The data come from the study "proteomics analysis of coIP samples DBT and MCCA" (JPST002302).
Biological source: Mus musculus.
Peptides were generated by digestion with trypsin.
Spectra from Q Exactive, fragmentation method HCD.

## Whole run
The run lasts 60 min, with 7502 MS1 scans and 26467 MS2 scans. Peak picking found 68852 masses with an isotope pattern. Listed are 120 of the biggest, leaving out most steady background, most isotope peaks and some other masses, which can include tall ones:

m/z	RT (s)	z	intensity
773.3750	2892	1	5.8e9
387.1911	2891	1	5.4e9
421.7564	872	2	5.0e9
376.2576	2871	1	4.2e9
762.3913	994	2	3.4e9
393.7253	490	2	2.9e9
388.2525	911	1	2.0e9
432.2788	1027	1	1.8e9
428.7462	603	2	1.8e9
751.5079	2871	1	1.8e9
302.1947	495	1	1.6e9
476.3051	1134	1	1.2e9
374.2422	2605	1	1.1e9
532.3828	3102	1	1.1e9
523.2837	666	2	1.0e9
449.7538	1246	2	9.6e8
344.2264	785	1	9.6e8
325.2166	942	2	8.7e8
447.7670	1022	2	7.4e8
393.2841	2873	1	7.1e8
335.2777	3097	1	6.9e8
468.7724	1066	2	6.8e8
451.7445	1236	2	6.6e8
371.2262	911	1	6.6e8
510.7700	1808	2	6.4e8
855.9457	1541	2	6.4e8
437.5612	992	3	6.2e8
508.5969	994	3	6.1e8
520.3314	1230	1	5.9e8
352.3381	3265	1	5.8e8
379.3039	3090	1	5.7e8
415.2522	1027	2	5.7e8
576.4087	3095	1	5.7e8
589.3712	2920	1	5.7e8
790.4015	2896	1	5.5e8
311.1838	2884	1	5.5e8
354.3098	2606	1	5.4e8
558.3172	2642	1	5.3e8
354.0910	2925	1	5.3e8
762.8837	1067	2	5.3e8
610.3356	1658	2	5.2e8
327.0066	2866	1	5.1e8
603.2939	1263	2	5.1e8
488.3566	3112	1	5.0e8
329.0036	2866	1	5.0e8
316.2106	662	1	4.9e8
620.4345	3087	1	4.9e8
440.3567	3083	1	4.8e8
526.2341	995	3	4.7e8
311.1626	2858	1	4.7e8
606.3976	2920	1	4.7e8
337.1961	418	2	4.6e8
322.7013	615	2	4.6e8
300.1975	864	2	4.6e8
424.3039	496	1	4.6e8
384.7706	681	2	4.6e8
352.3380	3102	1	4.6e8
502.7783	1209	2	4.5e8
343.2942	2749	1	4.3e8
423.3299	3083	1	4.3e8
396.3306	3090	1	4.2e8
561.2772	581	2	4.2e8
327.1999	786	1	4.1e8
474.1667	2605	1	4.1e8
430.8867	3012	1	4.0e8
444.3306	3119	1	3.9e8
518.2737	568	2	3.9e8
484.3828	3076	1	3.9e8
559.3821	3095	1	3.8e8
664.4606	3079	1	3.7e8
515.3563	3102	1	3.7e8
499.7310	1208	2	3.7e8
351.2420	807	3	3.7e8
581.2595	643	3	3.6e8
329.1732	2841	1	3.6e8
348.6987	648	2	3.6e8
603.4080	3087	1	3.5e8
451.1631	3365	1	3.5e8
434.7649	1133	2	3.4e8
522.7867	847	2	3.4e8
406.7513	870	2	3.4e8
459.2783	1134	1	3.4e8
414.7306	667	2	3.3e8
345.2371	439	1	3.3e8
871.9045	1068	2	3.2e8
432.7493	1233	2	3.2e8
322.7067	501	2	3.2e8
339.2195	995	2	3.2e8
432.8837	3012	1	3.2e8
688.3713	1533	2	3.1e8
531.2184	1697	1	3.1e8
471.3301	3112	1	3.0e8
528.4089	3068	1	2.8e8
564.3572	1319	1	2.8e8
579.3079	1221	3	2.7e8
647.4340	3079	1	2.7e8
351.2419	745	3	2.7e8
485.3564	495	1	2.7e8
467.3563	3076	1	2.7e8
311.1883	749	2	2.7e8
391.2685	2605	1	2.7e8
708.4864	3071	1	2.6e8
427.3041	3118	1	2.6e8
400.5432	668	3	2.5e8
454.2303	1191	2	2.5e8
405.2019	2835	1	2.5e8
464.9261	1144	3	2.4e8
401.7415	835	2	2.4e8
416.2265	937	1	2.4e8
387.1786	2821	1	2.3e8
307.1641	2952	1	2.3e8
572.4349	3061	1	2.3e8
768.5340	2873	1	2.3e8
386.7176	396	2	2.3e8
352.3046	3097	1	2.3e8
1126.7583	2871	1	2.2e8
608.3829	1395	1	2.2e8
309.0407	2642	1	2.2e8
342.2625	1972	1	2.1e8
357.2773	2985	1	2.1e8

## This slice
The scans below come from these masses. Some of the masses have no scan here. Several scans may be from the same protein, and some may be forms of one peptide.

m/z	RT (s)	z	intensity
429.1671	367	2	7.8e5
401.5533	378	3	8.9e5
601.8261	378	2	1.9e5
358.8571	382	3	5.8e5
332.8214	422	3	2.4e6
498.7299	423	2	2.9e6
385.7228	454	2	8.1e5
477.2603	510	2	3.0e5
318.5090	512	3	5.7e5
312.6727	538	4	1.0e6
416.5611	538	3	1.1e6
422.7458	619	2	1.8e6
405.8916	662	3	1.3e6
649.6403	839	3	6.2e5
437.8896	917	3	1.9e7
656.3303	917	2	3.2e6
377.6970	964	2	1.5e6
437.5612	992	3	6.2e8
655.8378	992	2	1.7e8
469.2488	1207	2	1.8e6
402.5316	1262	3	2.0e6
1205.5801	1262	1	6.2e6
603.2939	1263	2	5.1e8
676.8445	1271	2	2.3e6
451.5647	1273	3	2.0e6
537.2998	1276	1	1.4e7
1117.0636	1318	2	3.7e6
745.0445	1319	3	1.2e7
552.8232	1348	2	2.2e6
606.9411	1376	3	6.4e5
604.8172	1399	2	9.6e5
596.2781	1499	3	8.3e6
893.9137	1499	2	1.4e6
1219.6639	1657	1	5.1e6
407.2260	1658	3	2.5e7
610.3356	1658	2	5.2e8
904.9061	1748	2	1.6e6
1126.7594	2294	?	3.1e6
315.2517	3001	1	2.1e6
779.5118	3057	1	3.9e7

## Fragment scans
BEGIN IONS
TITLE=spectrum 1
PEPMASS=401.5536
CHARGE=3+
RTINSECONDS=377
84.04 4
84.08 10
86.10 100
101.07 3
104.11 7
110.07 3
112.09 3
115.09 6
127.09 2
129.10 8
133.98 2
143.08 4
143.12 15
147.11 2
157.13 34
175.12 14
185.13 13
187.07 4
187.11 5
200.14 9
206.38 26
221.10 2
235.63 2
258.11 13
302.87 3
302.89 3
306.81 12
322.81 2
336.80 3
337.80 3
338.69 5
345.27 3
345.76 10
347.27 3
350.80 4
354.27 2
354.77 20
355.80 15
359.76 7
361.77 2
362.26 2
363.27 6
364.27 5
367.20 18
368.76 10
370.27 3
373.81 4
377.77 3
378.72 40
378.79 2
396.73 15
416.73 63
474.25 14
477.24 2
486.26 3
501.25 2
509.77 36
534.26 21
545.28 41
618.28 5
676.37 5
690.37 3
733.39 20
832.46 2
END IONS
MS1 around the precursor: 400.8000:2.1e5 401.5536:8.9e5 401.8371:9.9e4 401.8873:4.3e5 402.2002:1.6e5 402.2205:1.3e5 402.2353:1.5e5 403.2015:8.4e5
Match: LAADVGK[+14.0157]GSSQR (confidence 0.90)
Protein: ADP/ATP translocase 1 (Slc25a4, P48962)
Peak labels: {"y1": 175.12, "y4": 477.24, "y5": 534.26, "y6": 676.37, "y6^2": 338.69, "y7": 733.39, "y7^2": 367.20, "y8": 832.46, "y8^2": 416.73, "y9^2": 474.25, "y10^2": 509.77, "y11^2": 545.28, "b2": 185.13, "y10-NH3^2": 501.25, "a2": 157.13, "int(AA-CO)": 115.09, "int(AA)": 143.08, "int(AD)": 187.07, "int(GK[+14.0157])": 200.14, "int(AAD)": 258.11, "immonium Q-NH3": 84.04, "immonium L/I": 86.10, "immonium Q": 101.07, "immonium R-NH3": 112.09}

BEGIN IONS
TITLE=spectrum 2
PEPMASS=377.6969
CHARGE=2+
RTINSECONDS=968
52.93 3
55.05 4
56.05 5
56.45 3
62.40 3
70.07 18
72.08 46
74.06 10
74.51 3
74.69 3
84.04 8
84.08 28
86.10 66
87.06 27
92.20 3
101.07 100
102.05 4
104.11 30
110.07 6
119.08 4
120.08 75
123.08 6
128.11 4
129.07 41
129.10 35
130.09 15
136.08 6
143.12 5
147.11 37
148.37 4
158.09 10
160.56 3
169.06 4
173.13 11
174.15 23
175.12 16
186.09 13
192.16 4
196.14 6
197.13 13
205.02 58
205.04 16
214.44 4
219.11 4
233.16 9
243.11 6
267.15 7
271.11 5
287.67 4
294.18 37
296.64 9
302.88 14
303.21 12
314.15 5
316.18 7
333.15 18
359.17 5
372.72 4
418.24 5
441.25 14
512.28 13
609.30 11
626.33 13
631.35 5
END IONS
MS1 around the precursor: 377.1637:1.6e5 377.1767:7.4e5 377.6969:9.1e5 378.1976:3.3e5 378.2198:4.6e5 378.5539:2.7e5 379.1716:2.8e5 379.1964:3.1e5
Match: GANAFFK (confidence 0.98)
Protein: ADP/ATP translocase 1 (Slc25a4, P48962)
Peak labels: {"y1": 147.11, "y2": 294.18, "y3": 441.25, "y4": 512.28, "y5": 626.33, "b2": 129.07, "b3": 243.11, "b4": 314.15, "y1-H2O": 129.10, "y1-NH3": 130.09, "y5-NH3": 609.30, "a2": 101.07, "int(NAF)": 333.15, "immonium K-NH3": 84.08, "immonium N": 87.06, "immonium F": 120.08}

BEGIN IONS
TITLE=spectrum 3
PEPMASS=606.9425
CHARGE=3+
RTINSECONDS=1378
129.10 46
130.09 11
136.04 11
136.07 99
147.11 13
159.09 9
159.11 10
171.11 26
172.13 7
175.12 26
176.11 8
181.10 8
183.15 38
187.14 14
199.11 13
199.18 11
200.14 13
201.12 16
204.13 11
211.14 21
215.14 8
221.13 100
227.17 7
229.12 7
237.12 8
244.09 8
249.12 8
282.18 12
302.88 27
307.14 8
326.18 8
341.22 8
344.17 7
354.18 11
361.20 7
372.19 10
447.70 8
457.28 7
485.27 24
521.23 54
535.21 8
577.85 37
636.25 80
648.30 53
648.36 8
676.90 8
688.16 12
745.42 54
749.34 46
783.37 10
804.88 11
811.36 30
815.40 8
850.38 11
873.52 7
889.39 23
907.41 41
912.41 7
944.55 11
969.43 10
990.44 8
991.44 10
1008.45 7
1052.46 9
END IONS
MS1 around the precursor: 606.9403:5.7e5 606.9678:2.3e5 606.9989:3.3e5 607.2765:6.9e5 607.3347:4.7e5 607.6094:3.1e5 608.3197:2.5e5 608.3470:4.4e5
Match: KGADIM[+31.9898]YTGTLDC[+57.0215]WR (confidence 0.90)
Protein: ADP/ATP translocase 1 (Slc25a4, P48962)
Peak labels: {"y1": 175.12, "y2": 361.20, "y3": 521.23, "y4": 636.25, "y5": 749.34, "y6": 850.38, "y7": 907.41, "y8": 1008.45, "b4": 372.19, "b5": 485.27, "b6": 648.30, "b7": 811.36, "b8": 912.41, "b9": 969.43, "y2-NH3": 344.17, "y7-H2O": 889.39, "y8-H2O": 990.44, "b4-H2O": 354.18, "b8-H2O^2": 447.70, "b10-H2O": 1052.46, "a5": 457.28, "a7": 783.37, "int(TL-CO)": 187.14, "int(DI-CO)": 201.12, "int(TL)": 215.14, "int(DI)": 229.12, "int(GAD)": 244.09, "immonium Y": 136.07, "immonium W": 159.09}

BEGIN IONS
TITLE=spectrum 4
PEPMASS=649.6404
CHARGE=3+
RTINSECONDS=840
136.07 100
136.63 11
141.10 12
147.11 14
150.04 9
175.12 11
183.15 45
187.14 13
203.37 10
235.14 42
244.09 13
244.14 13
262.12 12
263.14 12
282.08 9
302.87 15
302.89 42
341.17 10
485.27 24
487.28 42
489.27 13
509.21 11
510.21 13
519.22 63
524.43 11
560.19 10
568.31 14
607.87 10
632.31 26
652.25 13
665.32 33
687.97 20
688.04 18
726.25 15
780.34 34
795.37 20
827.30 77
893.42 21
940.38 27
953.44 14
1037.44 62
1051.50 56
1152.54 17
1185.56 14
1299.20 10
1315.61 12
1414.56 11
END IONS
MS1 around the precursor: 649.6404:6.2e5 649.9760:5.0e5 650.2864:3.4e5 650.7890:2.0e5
Match: KGADIM[+15.9949]YTGTLDC[+57.0215]W[+15.9949]RK (confidence 0.70)
Protein: ADP/ATP translocase 1 (Slc25a4, P48962), if the peptide is right
Peak labels: {"y1": 147.11, "y4": 665.32, "y5": 780.34, "y6": 893.42, "y8": 1051.50, "y9": 1152.54, "y10": 1315.61, "b5": 485.27, "b6": 632.31, "b7": 795.37, "b9": 953.44, "y3-H2O": 487.28, "b6-CH4SO": 568.31, "int(GAD)": 244.09, "immonium Y": 136.07}

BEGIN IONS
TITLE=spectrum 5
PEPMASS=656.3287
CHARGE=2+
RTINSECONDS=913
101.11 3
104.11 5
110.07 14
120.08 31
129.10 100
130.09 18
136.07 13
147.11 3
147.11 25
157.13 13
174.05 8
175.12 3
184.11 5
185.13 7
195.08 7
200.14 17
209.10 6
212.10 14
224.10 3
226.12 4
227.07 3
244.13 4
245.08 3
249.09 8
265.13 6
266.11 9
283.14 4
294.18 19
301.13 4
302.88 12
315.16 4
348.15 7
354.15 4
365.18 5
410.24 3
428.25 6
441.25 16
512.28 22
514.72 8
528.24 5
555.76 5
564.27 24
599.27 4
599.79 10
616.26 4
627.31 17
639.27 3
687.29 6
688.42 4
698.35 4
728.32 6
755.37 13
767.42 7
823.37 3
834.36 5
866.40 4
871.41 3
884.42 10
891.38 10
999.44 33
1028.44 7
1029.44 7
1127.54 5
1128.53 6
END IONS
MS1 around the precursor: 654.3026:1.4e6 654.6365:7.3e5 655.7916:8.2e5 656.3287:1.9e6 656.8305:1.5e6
Compared with scan 2, this peptide measures about 557.26 Da heavier. Recurring here: scan 2's y1, y2, y3 and y4. Moved by the same mass: scan 2's b4 to 871.41 (b9 here).
Match: IAKDEGAN[+0.9840]AFFK (confidence 0.99)
Protein: ADP/ATP translocase 1 (Slc25a4, P48962)
Peak labels: {"y1": 147.11, "y2": 294.18, "y3": 441.25, "y4": 512.28, "y5": 627.31, "y6": 698.35, "y7": 755.37, "y8": 884.42, "y9": 999.44, "y10": 1127.54, "y10^2": 564.27, "y11^2": 599.79, "b2": 185.13, "b4": 428.25, "b9": 871.41, "y1-H2O": 129.10, "y1-NH3": 130.09, "y8-H2O": 866.40, "y10-NH3^2": 555.76, "b4-H2O": 410.24, "a2": 157.13, "int(AK)": 200.14, "int(DE-H2O)": 227.07, "int(KD)": 244.13, "int(DE)": 245.08, "int(AKD)": 315.16, "immonium K": 101.11, "immonium F": 120.08, "y10 13C": 1128.53}

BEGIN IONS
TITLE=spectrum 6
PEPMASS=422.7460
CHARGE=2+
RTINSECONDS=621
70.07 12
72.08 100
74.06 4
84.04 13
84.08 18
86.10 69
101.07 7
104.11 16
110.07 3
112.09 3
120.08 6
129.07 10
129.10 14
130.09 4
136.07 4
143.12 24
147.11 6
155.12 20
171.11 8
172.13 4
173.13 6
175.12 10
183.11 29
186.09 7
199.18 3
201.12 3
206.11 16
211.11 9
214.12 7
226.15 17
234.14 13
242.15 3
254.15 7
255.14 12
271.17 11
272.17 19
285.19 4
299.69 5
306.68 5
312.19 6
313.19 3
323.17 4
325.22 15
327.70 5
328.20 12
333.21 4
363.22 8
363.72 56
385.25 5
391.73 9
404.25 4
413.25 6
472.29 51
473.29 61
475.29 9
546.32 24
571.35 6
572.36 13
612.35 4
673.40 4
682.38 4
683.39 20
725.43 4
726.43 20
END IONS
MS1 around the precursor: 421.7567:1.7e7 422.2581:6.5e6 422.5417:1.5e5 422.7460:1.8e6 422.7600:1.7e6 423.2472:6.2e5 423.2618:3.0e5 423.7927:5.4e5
Match: AGGIAAAVSK (confidence 0.98)
Protein: ADP/ATP translocase 1 (Slc25a4, P48962)
Peak labels: {"y1": 147.11, "y2": 234.14, "y3": 333.21, "y4": 404.25, "y5": 475.29, "y6": 546.32, "b2": 129.07, "b3": 186.09, "y1-H2O": 129.10, "y1-NH3": 130.09, "a2": 101.07, "int(AAA)": 214.12, "int(GIA)": 242.15, "int(GIAA)": 313.19, "immonium V": 72.08, "immonium K-NH3": 84.08, "immonium L/I": 86.10}

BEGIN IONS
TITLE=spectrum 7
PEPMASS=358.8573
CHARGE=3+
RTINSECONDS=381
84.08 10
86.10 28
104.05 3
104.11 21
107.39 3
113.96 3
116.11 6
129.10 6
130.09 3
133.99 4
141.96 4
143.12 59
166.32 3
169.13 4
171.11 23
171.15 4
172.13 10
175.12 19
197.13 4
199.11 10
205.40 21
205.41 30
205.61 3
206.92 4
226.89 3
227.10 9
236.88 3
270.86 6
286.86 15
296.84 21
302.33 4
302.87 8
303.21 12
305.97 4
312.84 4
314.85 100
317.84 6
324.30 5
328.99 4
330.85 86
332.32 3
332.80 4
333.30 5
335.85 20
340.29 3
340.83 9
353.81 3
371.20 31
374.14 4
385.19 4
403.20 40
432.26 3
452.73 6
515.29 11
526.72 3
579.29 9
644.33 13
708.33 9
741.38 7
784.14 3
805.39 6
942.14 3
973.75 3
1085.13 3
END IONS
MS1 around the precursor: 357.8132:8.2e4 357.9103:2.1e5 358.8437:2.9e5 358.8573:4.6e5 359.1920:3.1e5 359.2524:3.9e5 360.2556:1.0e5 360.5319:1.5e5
Match: AVVPEM[+15.9949]EKR (confidence 0.99)
Protein: Dehydrogenase/reductase SDR family member 4 (Dhrs4, Q99LB2)
Peak labels: {"y1": 175.12, "y2": 303.21, "y3": 432.26, "y4": 579.29, "y5": 708.33, "y6": 805.39, "y6^2": 403.20, "y7^2": 452.73, "b2": 171.11, "y4-CH4SO": 515.29, "y5-CH4SO": 644.33, "y6-CH4SO": 741.38, "y6-CH4SO^2": 371.20, "a2": 143.12, "int(PEM[+15.9949])": 374.14, "immonium K-NH3": 84.08, "immonium M": 104.05}

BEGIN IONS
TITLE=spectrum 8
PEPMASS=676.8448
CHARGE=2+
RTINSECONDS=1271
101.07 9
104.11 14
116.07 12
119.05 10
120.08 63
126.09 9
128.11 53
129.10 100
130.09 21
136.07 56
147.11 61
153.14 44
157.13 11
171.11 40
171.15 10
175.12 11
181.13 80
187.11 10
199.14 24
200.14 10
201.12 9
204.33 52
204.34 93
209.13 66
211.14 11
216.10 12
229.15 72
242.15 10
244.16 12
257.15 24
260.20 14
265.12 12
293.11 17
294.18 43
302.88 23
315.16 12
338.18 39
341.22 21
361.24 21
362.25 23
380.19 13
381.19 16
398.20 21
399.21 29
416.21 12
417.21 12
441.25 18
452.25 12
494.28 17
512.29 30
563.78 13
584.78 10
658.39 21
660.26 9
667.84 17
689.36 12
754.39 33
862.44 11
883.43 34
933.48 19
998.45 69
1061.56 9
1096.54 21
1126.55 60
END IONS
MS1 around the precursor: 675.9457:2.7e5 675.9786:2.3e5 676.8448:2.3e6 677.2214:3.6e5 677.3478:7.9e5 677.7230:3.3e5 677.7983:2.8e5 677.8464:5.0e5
Relative to scan 5, the neutral mass is about 41.03 Da heavier. Recurring here: that scan's y1, y2, y3 and y4.
Match: [+42.0106]-IAKDEGANAFFK (confidence 0.85)
Protein: ADP/ATP translocase 1 (Slc25a4, P48962)
Peak labels: {"y1": 147.11, "y2": 294.18, "y3": 441.25, "y4": 512.29, "y7": 754.39, "y8": 883.43, "y9": 998.45, "y10": 1126.55, "y10^2": 563.78, "y1-H2O": 129.10, "y1-NH3": 130.09, "y4-H2O": 494.28, "b2-H2O": 209.13, "b4-H2O": 452.25, "a1": 128.11, "a2": 199.14, "precursor-H2O^2": 667.84, "int(AKD)": 315.16, "immonium F": 120.08}

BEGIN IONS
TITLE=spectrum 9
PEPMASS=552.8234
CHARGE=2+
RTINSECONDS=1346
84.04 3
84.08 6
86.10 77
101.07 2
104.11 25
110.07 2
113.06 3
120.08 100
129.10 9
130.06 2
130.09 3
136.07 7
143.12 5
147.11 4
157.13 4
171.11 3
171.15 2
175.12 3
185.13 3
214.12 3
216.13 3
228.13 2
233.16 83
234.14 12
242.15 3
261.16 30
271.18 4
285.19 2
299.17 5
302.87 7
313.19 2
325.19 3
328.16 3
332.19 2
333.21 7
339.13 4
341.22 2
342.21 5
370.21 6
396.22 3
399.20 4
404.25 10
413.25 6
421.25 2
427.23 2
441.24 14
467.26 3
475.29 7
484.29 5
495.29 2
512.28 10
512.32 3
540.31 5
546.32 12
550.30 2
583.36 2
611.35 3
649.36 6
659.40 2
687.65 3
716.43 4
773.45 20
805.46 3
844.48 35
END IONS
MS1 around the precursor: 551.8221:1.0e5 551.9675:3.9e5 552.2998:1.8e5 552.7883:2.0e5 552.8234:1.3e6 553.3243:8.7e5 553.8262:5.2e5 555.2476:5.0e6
Relative to scan 6, this peptide measures about 260.15 Da heavier. The peaks in common include that scan's y1, y2, y3, y4, y5 and y6.
Match: FLAGGIAAAVSK (confidence 0.99)
Protein: ADP/ATP translocase 1 (Slc25a4, P48962)
Peak labels: {"y1": 147.11, "y2": 234.14, "y3": 333.21, "y4": 404.25, "y5": 475.29, "y6": 546.32, "y7": 659.40, "y8": 716.43, "y9": 773.45, "y10": 844.48, "b2": 261.16, "b3": 332.19, "y1-H2O": 129.10, "y1-NH3": 130.09, "y2-H2O": 216.13, "a2": 233.16, "int(GI-CO)": 143.12, "int(LA-CO)": 157.13, "int(GI)": 171.11, "int(LA)": 185.13, "int(AAA)": 214.12, "int(GGI)": 228.13, "int(LAG)": 242.15, "int(LAGG)": 299.17, "int(GIAA)": 313.19, "immonium K-NH3": 84.08, "immonium L/I": 86.10, "immonium F": 120.08}

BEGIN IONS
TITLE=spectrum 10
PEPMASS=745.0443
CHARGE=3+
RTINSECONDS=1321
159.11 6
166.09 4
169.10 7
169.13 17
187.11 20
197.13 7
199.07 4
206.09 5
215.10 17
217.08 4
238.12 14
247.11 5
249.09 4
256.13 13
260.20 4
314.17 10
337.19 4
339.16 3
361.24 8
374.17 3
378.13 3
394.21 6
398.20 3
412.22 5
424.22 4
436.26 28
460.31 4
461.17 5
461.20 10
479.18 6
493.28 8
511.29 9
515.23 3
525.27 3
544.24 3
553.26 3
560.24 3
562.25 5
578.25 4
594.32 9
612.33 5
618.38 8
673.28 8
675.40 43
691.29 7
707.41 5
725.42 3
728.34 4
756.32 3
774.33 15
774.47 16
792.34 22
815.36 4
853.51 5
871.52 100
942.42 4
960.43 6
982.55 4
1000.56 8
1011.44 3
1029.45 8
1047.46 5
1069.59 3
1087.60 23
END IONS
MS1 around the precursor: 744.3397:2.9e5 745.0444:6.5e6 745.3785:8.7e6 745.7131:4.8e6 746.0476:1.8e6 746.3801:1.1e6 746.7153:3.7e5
Match: DVVM[+15.9949]TQ[+0.9840]TPASVSEPVGGTVTIK (confidence 0.99)
Peak labels: {"y2": 260.20, "y3": 361.24, "y4": 460.31, "y6": 618.38, "y7": 675.40, "y8": 774.47, "y9": 871.52, "y9^2": 436.26, "y10": 1000.56, "y11": 1087.60, "b2": 215.10, "b3": 314.17, "b4": 461.20, "b5": 562.25, "b6": 691.29, "b7": 792.34, "b9": 960.43, "b10": 1047.46, "y9-H2O": 853.51, "y10-H2O": 982.55, "y11-H2O": 1069.59, "b5-H2O": 544.24, "b6-H2O": 673.28, "b7-CH4SO": 728.34, "b7-H2O": 774.33, "b9-H2O": 942.42, "b10-H2O": 1029.45, "a2": 187.11, "int(PA)": 169.10, "int(PV-CO)": 169.13, "int(PV)": 197.13, "int(SE-H2O)": 199.07, "int(SE)": 217.08, "int(PAS-H2O)": 238.12, "int(VM[+15.9949])": 247.11, "int(M[+15.9949]T)": 249.09, "int(PAS)": 256.13, "int(M[+15.9949]TQ[+0.9840])": 378.13, "int(PVGGT)": 412.22, "int(M[+15.9949]TQ[+0.9840]T)": 479.18, "int(PVGGTV)": 511.29}

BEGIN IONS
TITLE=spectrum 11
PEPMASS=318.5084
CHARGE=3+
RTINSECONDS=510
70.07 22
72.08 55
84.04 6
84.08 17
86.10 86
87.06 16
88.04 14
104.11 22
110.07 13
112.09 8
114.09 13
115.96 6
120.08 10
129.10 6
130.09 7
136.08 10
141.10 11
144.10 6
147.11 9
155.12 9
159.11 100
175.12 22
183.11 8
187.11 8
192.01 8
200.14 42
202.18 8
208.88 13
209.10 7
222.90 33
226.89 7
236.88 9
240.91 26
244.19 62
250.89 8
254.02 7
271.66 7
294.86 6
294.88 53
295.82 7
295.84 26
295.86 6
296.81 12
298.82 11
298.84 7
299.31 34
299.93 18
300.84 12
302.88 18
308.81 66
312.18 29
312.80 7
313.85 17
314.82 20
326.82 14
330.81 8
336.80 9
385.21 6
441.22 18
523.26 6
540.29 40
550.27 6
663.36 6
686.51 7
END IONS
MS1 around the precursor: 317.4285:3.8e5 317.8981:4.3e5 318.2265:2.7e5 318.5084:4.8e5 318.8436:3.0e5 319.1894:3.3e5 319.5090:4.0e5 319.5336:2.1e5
Match: SVNIVEHR (confidence 0.98)
Protein: Transcription elongation factor, mitochondrial (Tefm, Q5SSK3)
Peak labels: {"y1": 175.12, "y2": 312.18, "y3": 441.22, "y4": 540.29, "b2": 187.11, "y4-NH3": 523.26, "a2": 159.11, "immonium V": 72.08, "immonium E-H2O": 84.04, "immonium L/I": 86.10, "immonium N": 87.06, "immonium H": 110.07, "immonium R-NH3": 112.09}

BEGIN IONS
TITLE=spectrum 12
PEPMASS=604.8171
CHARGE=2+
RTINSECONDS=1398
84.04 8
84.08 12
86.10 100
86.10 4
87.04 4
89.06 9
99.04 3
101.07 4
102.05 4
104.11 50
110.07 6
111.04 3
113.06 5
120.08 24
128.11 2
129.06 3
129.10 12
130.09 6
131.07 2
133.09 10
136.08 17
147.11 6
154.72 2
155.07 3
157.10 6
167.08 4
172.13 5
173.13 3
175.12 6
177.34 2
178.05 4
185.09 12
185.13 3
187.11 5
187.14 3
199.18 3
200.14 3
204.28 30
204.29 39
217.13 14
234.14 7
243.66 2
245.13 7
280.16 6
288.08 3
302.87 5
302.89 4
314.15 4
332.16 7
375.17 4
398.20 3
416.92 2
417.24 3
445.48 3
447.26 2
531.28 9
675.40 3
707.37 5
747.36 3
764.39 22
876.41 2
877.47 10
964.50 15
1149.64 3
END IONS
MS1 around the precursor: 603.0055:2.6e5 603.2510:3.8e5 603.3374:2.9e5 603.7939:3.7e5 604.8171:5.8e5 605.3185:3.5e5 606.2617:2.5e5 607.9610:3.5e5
Match: FPSLGPYNVSK (confidence 0.99)
Protein: Dehydrogenase/reductase SDR family member 4 (Dhrs4, Q99LB2)
Peak labels: {"y1": 147.11, "y2": 234.14, "y4": 447.26, "y6": 707.37, "y7": 764.39, "y8": 877.47, "y9": 964.50, "y10^2": 531.28, "b2": 245.13, "b3": 332.16, "y1-H2O": 129.10, "y1-NH3": 130.09, "y7-NH3": 747.36, "b3-H2O": 314.15, "a2": 217.13, "int(PS-CO)": 157.10, "int(PS-H2O)": 167.08, "int(PS)": 185.09, "int(VS)": 187.11, "int(PYN)": 375.17, "immonium K-NH3": 84.08, "immonium L/I": 86.10, "immonium F": 120.08, "immonium Y": 136.08}

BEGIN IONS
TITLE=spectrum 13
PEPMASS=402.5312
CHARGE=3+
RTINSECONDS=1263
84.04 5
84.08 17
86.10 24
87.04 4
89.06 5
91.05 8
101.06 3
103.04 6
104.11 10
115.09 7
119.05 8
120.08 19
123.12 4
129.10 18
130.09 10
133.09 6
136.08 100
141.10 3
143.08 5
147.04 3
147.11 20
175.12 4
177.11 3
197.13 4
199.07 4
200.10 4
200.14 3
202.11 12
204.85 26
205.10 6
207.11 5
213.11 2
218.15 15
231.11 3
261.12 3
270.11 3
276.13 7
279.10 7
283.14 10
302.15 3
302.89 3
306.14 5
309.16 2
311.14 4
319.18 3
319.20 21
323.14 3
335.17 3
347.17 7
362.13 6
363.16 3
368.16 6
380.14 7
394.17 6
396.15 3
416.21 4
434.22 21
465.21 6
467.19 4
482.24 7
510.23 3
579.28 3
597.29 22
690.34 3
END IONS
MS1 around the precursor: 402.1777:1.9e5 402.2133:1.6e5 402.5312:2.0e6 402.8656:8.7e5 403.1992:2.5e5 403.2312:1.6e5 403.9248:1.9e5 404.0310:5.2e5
Match: AAYFGVYDTAK (confidence 0.99)
Protein: ADP/ATP translocase 1 (Slc25a4, P48962)
Peak labels: {"y1": 147.11, "y2": 218.15, "y3": 319.20, "y4": 434.22, "y5": 597.29, "b2": 143.08, "b3": 306.14, "b5": 510.23, "y1-H2O": 129.10, "y1-NH3": 130.09, "y2-H2O": 200.14, "y4-H2O": 416.21, "y5-H2O": 579.28, "a2": 115.09, "a5": 482.24, "int(FG)": 205.10, "int(YD)": 279.10, "int(YF-CO)": 283.14, "int(YF)": 311.14, "int(YDT-H2O)": 362.13, "int(YFG)": 368.16, "int(YDT)": 380.14, "immonium K-NH3": 84.08, "immonium F": 120.08, "immonium Y": 136.08}

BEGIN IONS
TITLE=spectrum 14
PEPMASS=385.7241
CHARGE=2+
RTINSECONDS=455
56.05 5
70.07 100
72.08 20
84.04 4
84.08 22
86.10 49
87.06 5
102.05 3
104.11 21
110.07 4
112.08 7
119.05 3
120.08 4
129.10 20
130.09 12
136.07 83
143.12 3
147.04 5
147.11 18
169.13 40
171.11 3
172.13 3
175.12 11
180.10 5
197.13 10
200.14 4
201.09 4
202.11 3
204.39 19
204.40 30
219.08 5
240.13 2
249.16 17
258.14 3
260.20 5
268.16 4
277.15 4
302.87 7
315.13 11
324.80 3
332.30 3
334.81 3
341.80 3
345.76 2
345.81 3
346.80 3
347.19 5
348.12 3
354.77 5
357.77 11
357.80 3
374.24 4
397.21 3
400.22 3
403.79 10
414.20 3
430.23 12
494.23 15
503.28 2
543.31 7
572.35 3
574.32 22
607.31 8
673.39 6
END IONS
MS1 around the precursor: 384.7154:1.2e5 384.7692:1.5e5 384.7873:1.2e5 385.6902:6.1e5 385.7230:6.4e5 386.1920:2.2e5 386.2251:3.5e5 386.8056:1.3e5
Match: PVAENIK (confidence 0.99)
Protein: Ubiquinone biosynthesis O-methyltransferase, mitochondrial (Coq3, Q8BMS4)
Peak labels: {"y1": 147.11, "y2": 260.20, "y3": 374.24, "y4": 503.28, "y5": 574.32, "y6": 673.39, "b2": 197.13, "b3": 268.16, "b4": 397.21, "y1-H2O": 129.10, "y1-NH3": 130.09, "b5-NH3": 494.23, "b6-NH3": 607.31, "a2": 169.13, "int(VA-CO)": 143.12, "int(VA)": 171.11, "int(AE)": 201.09, "int(AEN)": 315.13, "int(VAEN)": 414.20, "immonium P": 70.07, "immonium V": 72.08, "immonium E-H2O": 84.04, "immonium K-NH3": 84.08, "immonium L/I": 86.10, "immonium N": 87.06, "immonium E": 102.05}

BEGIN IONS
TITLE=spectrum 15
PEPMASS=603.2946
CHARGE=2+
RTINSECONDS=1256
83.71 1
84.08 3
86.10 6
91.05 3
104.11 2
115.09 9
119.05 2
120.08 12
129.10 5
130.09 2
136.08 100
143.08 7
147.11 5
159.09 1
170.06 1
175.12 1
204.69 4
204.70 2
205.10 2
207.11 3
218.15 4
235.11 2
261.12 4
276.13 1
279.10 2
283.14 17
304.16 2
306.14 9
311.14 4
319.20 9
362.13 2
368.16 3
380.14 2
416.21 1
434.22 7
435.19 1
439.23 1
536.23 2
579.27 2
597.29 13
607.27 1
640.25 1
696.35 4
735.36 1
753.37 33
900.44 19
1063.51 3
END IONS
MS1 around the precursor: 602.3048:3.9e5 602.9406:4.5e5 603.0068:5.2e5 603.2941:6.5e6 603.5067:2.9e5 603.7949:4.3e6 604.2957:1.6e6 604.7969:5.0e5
Same neutral mass as scan 13, at another charge and at about the same time. The peaks in common include that scan's b2, b3, y1, y2, y3, y4 and y5.
Match: AAYFGVYDTAK (confidence 0.99)
Protein: ADP/ATP translocase 1 (Slc25a4, P48962)
Peak labels: {"y1": 147.11, "y2": 218.15, "y3": 319.20, "y4": 434.22, "y5": 597.29, "y6": 696.35, "y7": 753.37, "y8": 900.44, "y9": 1063.51, "b2": 143.08, "b3": 306.14, "y1-H2O": 129.10, "y1-NH3": 130.09, "y4-H2O": 416.21, "y5-H2O": 579.27, "y7-H2O": 735.36, "a2": 115.09, "int(FG)": 205.10, "int(AY-CO)": 207.11, "int(AY)": 235.11, "int(YD)": 279.10, "int(YF-CO)": 283.14, "int(FGV)": 304.16, "int(YF)": 311.14, "int(YDT-H2O)": 362.13, "int(YFG)": 368.16, "int(YDT)": 380.14, "int(GVYD)": 435.19, "immonium K-NH3": 84.08, "immonium F": 120.08, "immonium Y": 136.08}

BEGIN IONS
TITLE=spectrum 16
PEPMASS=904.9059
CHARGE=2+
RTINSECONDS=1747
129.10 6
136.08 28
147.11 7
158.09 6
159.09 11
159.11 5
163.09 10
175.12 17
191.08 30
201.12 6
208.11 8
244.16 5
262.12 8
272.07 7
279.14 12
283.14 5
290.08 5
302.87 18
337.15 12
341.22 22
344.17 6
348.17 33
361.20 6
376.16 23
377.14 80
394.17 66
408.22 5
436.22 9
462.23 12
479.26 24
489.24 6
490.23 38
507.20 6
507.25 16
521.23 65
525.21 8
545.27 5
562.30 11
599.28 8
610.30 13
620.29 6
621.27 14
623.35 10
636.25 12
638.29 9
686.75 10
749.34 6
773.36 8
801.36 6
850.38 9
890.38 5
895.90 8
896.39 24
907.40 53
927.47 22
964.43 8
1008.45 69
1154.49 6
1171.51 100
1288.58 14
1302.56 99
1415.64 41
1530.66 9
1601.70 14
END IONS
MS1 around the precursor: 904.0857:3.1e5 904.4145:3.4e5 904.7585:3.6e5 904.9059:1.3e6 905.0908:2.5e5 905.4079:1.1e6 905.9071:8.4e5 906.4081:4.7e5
Match: no confident match

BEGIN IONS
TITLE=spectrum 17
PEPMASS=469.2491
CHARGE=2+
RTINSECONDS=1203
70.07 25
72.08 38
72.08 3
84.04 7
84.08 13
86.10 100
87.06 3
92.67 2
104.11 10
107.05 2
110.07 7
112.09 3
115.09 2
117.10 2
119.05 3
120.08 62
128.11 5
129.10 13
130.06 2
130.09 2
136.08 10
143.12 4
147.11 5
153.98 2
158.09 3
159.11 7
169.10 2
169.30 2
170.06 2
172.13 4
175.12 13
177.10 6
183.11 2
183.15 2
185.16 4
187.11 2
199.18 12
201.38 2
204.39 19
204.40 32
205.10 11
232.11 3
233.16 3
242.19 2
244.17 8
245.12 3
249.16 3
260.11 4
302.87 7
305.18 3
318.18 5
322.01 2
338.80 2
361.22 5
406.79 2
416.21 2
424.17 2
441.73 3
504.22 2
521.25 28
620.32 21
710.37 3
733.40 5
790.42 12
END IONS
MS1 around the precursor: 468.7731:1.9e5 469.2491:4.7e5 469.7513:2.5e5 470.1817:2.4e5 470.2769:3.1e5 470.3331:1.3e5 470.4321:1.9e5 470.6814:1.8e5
Match: FGLVC[+57.0215]VSR (confidence 0.99)
Protein: Nicotinamide/nicotinic acid mononucleotide adenylyltransferase 3 (Nmnat3, Q99JR6)
Peak labels: {"y1": 175.12, "y3": 361.22, "y4": 521.25, "y5": 620.32, "y6": 733.40, "y7": 790.42, "b2": 205.10, "b3": 318.18, "y1-NH3": 158.09, "y2-NH3": 245.12, "y4-NH3": 504.22, "a2": 177.10, "int(VS-CO)": 159.11, "int(VS-H2O)": 169.10, "int(VS)": 187.11, "int(VC[+57.0215]-CO)": 232.11, "int(VC[+57.0215])": 260.11, "immonium V": 72.08, "immonium L/I": 86.10, "immonium R-NH3": 112.09, "immonium F": 120.08}

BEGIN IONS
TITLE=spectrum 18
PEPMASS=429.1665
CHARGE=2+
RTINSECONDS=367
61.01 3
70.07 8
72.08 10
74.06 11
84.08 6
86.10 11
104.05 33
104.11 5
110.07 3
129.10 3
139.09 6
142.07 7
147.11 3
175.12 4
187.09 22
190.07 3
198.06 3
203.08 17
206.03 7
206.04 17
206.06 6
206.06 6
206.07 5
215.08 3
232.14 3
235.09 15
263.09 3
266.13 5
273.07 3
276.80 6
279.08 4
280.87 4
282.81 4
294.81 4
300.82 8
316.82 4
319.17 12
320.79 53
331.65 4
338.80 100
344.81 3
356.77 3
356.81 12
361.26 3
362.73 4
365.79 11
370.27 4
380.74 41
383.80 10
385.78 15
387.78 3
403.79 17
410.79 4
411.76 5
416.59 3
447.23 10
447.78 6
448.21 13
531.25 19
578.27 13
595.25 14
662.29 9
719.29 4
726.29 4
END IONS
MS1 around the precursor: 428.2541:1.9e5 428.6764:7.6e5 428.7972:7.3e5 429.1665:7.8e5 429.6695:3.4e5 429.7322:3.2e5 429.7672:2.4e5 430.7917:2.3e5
Match: MMM[+15.9949]Q[+0.9840]SGR (confidence 0.90)
Protein: ADP/ATP translocase 1 (Slc25a4, P48962) (or a close relative)
Peak labels: {"y1": 175.12, "y2": 232.14, "y3": 319.17, "y4": 448.21, "y5": 595.25, "y6": 726.29, "b2": 263.09, "y5-CH4SO": 531.25, "y6-CH4SO": 662.29, "a2": 235.09, "immonium M": 104.05}

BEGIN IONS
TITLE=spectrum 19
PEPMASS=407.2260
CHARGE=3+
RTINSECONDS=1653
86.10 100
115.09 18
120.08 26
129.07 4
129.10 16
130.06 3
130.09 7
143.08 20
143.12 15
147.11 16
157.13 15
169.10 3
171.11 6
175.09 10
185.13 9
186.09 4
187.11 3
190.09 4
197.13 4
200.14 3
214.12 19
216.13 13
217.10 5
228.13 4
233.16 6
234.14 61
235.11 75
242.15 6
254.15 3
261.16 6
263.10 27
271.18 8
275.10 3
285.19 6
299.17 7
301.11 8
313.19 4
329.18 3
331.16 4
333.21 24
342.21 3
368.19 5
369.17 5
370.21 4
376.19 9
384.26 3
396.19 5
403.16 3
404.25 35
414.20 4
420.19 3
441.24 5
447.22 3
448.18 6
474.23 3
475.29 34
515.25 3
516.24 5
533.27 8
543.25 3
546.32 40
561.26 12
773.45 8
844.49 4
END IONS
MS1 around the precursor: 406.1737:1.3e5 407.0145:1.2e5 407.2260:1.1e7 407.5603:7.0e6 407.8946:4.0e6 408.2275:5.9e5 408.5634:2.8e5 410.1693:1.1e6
Against scan 9, the neutral mass is about 115.02 Da heavier. Recurring here: that scan's y1, y2, y3, y4, y5, y6, y9 and y10. Moved by the same mass: that scan's b2 to 376.19 (b3 here), b3 to 447.22 (b4 here).
Match: DFLAGGIAAAVSK (confidence 0.99)
Protein: ADP/ATP translocase 1 (Slc25a4, P48962)
Peak labels: {"y1": 147.11, "y2": 234.14, "y3": 333.21, "y4": 404.25, "y5": 475.29, "y6": 546.32, "y9": 773.45, "y10": 844.49, "b2": 263.10, "b3": 376.19, "b4": 447.22, "b6": 561.26, "y1-H2O": 129.10, "y1-NH3": 130.09, "y2-H2O": 216.13, "b6-H2O": 543.25, "a2": 235.11, "a6": 533.27, "int(AA-CO)": 115.09, "int(AG)": 129.07, "int(AA)": 143.08, "int(GI-CO)": 143.12, "int(LA-CO)": 157.13, "int(VS-H2O)": 169.10, "int(GI)": 171.11, "int(LA)": 185.13, "int(AGG)": 186.09, "int(VS)": 187.11, "int(AAA)": 214.12, "int(GGI)": 228.13, "int(FL-CO)": 233.16, "int(LAG)": 242.15, "int(FL)": 261.16, "int(LAGG)": 299.17, "int(GIAA)": 313.19, "int(AAVS)": 329.18, "immonium L/I": 86.10, "immonium F": 120.08}

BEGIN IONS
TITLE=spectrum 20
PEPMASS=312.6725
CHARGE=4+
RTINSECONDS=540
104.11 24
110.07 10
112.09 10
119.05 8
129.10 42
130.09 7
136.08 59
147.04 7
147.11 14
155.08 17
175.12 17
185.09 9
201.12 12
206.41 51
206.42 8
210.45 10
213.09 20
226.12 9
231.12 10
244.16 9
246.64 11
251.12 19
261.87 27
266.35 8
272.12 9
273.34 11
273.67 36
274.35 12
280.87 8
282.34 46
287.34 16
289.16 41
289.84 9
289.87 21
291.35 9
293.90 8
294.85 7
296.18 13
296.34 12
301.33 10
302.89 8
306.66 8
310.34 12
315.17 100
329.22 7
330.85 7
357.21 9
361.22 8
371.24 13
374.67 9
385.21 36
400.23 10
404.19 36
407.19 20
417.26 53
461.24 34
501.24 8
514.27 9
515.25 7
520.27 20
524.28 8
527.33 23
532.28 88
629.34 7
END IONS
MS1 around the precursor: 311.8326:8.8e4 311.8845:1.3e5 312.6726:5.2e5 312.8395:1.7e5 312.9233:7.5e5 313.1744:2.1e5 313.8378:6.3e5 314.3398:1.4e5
Match: YKDLVPDNRK (confidence 0.99)
Protein: RNA transcription, translation and transport factor protein (RTRAF, Q9CQE8)
Peak labels: {"y1": 147.11, "y3": 417.26, "y4": 532.28, "y5": 629.34, "y5^2": 315.17, "y5^3": 210.45, "b3": 407.19, "b4": 520.27, "y1-H2O": 129.10, "y1-NH3": 130.09, "y3-NH3": 400.23, "y4-H2O": 514.27, "y4-NH3": 515.25, "y5-NH3^2": 306.66, "int(KDL)": 357.21, "immonium R-NH3": 112.09, "immonium Y": 136.08}

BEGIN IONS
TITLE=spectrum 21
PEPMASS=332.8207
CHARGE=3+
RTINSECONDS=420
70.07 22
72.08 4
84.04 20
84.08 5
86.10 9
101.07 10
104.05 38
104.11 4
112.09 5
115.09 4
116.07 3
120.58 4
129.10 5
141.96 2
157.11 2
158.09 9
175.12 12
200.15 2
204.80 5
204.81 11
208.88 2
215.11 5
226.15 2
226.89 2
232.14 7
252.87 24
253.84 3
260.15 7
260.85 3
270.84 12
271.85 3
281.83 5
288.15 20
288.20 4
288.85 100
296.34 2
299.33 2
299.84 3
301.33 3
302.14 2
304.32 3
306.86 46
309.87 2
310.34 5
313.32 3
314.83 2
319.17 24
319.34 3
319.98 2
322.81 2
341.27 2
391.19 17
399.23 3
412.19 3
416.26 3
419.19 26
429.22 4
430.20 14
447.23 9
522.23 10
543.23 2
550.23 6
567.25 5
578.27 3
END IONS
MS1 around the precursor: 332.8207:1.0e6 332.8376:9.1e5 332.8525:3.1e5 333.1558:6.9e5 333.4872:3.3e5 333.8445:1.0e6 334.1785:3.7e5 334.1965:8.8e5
Relative to scan 18, this peptide measures about 139.12 Da heavier. The peaks in common include that scan's y1, y2 and y3.
Match: RMMMQSGR (confidence 0.99)
Protein: ADP/ATP translocase 1 (Slc25a4, P48962) (or a close relative)
Peak labels: {"y1": 175.12, "y2": 232.14, "y3": 319.17, "y4": 447.23, "y5": 578.27, "b2": 288.15, "b3": 419.19, "b4": 550.23, "y1-H2O": 157.11, "y1-NH3": 158.09, "y2-NH3": 215.11, "y3-NH3": 302.14, "y4-H2O": 429.22, "y4-NH3": 430.20, "a2": 260.15, "a3": 391.19, "a4": 522.23, "immonium Q-NH3": 84.04, "immonium Q": 101.07, "immonium M": 104.05, "immonium R-NH3": 112.09}

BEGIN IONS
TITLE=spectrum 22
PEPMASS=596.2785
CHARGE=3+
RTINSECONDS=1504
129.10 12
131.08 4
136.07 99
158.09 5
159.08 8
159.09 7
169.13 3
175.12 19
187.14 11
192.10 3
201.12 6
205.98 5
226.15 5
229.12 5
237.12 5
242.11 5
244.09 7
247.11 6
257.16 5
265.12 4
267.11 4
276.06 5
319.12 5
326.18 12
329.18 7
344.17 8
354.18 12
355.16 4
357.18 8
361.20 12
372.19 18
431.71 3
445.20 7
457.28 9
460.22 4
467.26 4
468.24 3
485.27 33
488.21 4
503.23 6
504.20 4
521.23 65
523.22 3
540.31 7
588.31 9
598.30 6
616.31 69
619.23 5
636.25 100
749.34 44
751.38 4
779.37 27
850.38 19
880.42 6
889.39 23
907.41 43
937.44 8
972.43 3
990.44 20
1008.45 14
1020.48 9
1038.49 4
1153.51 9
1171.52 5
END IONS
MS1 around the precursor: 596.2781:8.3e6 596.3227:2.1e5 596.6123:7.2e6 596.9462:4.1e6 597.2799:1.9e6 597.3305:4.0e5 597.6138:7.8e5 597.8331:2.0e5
Compared with scan 3, the neutral mass is about 31.99 Da lighter. Shared peaks include scan 3's y1, y2, y3, y4, y5, y6, y7 and y8. Shifted by that mass: scan 3's b6 to 616.31, b7 to 779.37, b8 to 880.42, b9 to 937.44.
Match: KGADIMYTGTLDC[+57.0215]WR (confidence 0.99)
Protein: ADP/ATP translocase 1 (Slc25a4, P48962)
Peak labels: {"y1": 175.12, "y2": 361.20, "y3": 521.23, "y4": 636.25, "y5": 749.34, "y6": 850.38, "y7": 907.41, "y8": 1008.45, "y9": 1171.52, "b3": 257.16, "b4": 372.19, "b5": 485.27, "b6": 616.31, "b7": 779.37, "b8": 880.42, "b9": 937.44, "b10": 1038.49, "y1-NH3": 158.09, "y2-NH3": 344.17, "y3-NH3": 504.20, "y4-NH3": 619.23, "y7-H2O": 889.39, "y7-H2O^2": 445.20, "y8-H2O": 990.44, "y9-H2O": 1153.51, "b4-H2O": 354.18, "b4-NH3": 355.16, "b5-H2O": 467.26, "b5-NH3": 468.24, "b6-H2O": 598.30, "b8-H2O^2": 431.71, "b9-H2O^2": 460.22, "b10-H2O": 1020.48, "a5": 457.28, "a6": 588.31, "a7": 751.38, "int(TG-CO)": 131.08, "int(TG)": 159.08, "int(DI-CO)": 201.12, "int(DI)": 229.12, "int(YT-CO)": 237.12, "int(GAD)": 244.09, "int(YT-H2O)": 247.11, "int(YT)": 265.12, "int(DC[+57.0215])": 276.06, "int(GADI)": 357.18, "immonium Y": 136.07, "immonium W": 159.09}

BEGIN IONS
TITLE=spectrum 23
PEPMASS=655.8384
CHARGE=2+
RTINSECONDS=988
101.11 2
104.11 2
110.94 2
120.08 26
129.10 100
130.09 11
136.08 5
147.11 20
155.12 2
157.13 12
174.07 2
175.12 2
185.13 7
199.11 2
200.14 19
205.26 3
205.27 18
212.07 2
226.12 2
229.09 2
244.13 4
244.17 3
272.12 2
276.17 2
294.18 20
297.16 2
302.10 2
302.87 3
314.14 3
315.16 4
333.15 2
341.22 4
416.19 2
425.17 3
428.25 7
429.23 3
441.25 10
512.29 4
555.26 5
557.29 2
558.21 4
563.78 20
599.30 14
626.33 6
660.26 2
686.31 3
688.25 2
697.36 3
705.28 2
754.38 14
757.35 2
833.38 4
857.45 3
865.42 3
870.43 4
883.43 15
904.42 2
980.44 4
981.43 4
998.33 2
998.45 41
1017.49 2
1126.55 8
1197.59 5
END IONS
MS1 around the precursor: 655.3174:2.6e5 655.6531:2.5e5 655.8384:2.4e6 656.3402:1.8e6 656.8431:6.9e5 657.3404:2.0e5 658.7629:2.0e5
Compared with scan 5, this peptide measures about 0.98 Da lighter. Recurring here: that scan's b2, b4, y1, y2, y3 and y4. Moved by the same mass: scan 5's b9 to 870.43, y5 to 626.33, y6 to 697.36, y7 to 754.38, y8 to 883.43.
Match: IAKDEGANAFFK (confidence 0.99)
Protein: ADP/ATP translocase 1 (Slc25a4, P48962)
Peak labels: {"y1": 147.11, "y2": 294.18, "y3": 441.25, "y4": 512.29, "y5": 626.33, "y6": 697.36, "y7": 754.38, "y8": 883.43, "y9": 998.45, "y10": 1126.55, "y10^2": 563.78, "y11": 1197.59, "y11^2": 599.30, "b2": 185.13, "b4": 428.25, "b5": 557.29, "b9": 870.43, "b10": 1017.49, "y1-H2O": 129.10, "y1-NH3": 130.09, "y2-H2O": 276.17, "y8-H2O": 865.42, "y9-H2O": 980.44, "y9-NH3": 981.43, "y10-NH3^2": 555.26, "a2": 157.13, "int(AK)": 200.14, "int(KD)": 244.13, "int(DEG)": 302.10, "int(GANA)": 314.14, "int(AKD)": 315.16, "int(NAF)": 333.15, "immonium K": 101.11, "immonium F": 120.08}

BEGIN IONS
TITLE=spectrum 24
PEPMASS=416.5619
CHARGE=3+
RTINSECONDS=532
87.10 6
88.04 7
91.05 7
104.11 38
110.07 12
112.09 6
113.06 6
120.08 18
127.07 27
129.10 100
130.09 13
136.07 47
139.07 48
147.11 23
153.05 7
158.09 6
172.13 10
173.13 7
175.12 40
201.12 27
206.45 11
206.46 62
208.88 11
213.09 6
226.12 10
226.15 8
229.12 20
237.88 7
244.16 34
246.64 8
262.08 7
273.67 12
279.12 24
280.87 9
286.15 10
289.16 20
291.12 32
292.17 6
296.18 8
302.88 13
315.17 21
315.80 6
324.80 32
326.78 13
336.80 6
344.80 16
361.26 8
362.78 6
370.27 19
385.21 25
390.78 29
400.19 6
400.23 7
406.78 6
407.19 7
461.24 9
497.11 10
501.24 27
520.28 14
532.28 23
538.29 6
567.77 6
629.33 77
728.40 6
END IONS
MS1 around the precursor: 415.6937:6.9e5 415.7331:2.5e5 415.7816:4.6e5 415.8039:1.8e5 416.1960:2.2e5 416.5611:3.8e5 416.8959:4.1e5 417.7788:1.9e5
Same neutral mass as scan 20, at another charge and at about the same time. Shared peaks include scan 20's b3, b4, y1, y4, y5 and y5^2.
Match: YKDLVPDNRK (confidence 0.99)
Protein: RNA transcription, translation and transport factor protein (RTRAF, Q9CQE8)
Peak labels: {"y1": 147.11, "y4": 532.28, "y5": 629.33, "y5^2": 315.17, "y6": 728.40, "b2": 292.17, "b3": 407.19, "b4": 520.28, "y1-H2O": 129.10, "y1-NH3": 130.09, "y3-NH3": 400.23, "immonium D": 88.04, "immonium R-NH3": 112.09, "immonium Y": 136.07}

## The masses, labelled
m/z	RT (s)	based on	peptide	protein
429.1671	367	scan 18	MMM[+15.9949]Q[+0.9840]SGR	Slc25a4 (or a close relative)
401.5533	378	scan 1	LAADVGK[+14.0157]GSSQR	Slc25a4
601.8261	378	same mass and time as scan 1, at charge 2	LAADVGK[+14.0157]GSSQR	Slc25a4
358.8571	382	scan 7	AVVPEM[+15.9949]EKR	Dhrs4
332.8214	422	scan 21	RMMMQSGR	Slc25a4 (or a close relative)
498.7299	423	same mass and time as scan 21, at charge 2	RMMMQSGR	Slc25a4 (or a close relative)
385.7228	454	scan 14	PVAENIK	Coq3
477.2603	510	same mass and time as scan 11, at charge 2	SVNIVEHR	Tefm
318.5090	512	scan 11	SVNIVEHR	Tefm
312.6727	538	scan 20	YKDLVPDNRK	RTRAF
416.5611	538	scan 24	YKDLVPDNRK	RTRAF
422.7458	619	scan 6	AGGIAAAVSK	Slc25a4
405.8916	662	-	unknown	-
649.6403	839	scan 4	KGADIM[+15.9949]YTGTLDC[+57.0215]W[+15.9949]RK (uncertain)	Slc25a4, if the peptide is right
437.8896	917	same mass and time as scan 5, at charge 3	IAKDEGAN[+0.9840]AFFK	Slc25a4
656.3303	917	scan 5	IAKDEGAN[+0.9840]AFFK	Slc25a4
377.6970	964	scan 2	GANAFFK	Slc25a4
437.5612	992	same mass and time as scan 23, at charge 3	IAKDEGANAFFK	Slc25a4
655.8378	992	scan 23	IAKDEGANAFFK	Slc25a4
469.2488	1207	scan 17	FGLVC[+57.0215]VSR	Nmnat3
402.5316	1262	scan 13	AAYFGVYDTAK	Slc25a4
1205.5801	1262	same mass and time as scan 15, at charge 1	AAYFGVYDTAK	Slc25a4
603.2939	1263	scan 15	AAYFGVYDTAK	Slc25a4
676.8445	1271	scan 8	[+42.0106]-IAKDEGANAFFK	Slc25a4
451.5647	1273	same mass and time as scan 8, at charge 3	[+42.0106]-IAKDEGANAFFK	Slc25a4
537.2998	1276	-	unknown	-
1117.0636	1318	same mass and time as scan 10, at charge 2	DVVM[+15.9949]TQ[+0.9840]TPASVSEPVGGTVTIK	-
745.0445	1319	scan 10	DVVM[+15.9949]TQ[+0.9840]TPASVSEPVGGTVTIK	-
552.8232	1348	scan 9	FLAGGIAAAVSK	Slc25a4
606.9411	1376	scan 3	KGADIM[+31.9898]YTGTLDC[+57.0215]WR	Slc25a4
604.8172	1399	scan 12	FPSLGPYNVSK	Dhrs4
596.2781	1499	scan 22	KGADIMYTGTLDC[+57.0215]WR	Slc25a4
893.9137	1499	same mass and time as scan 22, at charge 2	KGADIMYTGTLDC[+57.0215]WR	Slc25a4
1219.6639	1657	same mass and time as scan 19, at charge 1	DFLAGGIAAAVSK	Slc25a4
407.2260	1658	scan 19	DFLAGGIAAAVSK	Slc25a4
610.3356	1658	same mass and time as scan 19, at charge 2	DFLAGGIAAAVSK	Slc25a4
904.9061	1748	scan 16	unknown	-
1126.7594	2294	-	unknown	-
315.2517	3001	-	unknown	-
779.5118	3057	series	likely a PEG-type polymer or detergent, in a series 44.026 Da apart in neutral mass	-

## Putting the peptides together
- Scans 1, 2, 3, 5, 6, 8, 9, 13, 15, 18, 19, 21, 22 and 23: 10 peptides of ADP/ATP translocase 1 (Slc25a4, P48962). These scans cover residues 11-23, 141-152, 189-199, 237-259 and 261-272 of its 298 residues. 2 of the peptides could also come from a close relative. Scan 4 may belong here too.
- Scans 7 and 12: 2 peptides of Dehydrogenase/reductase SDR family member 4 (Dhrs4, Q99LB2). These scans cover residues 152-160 and 177-187 of its 279 residues.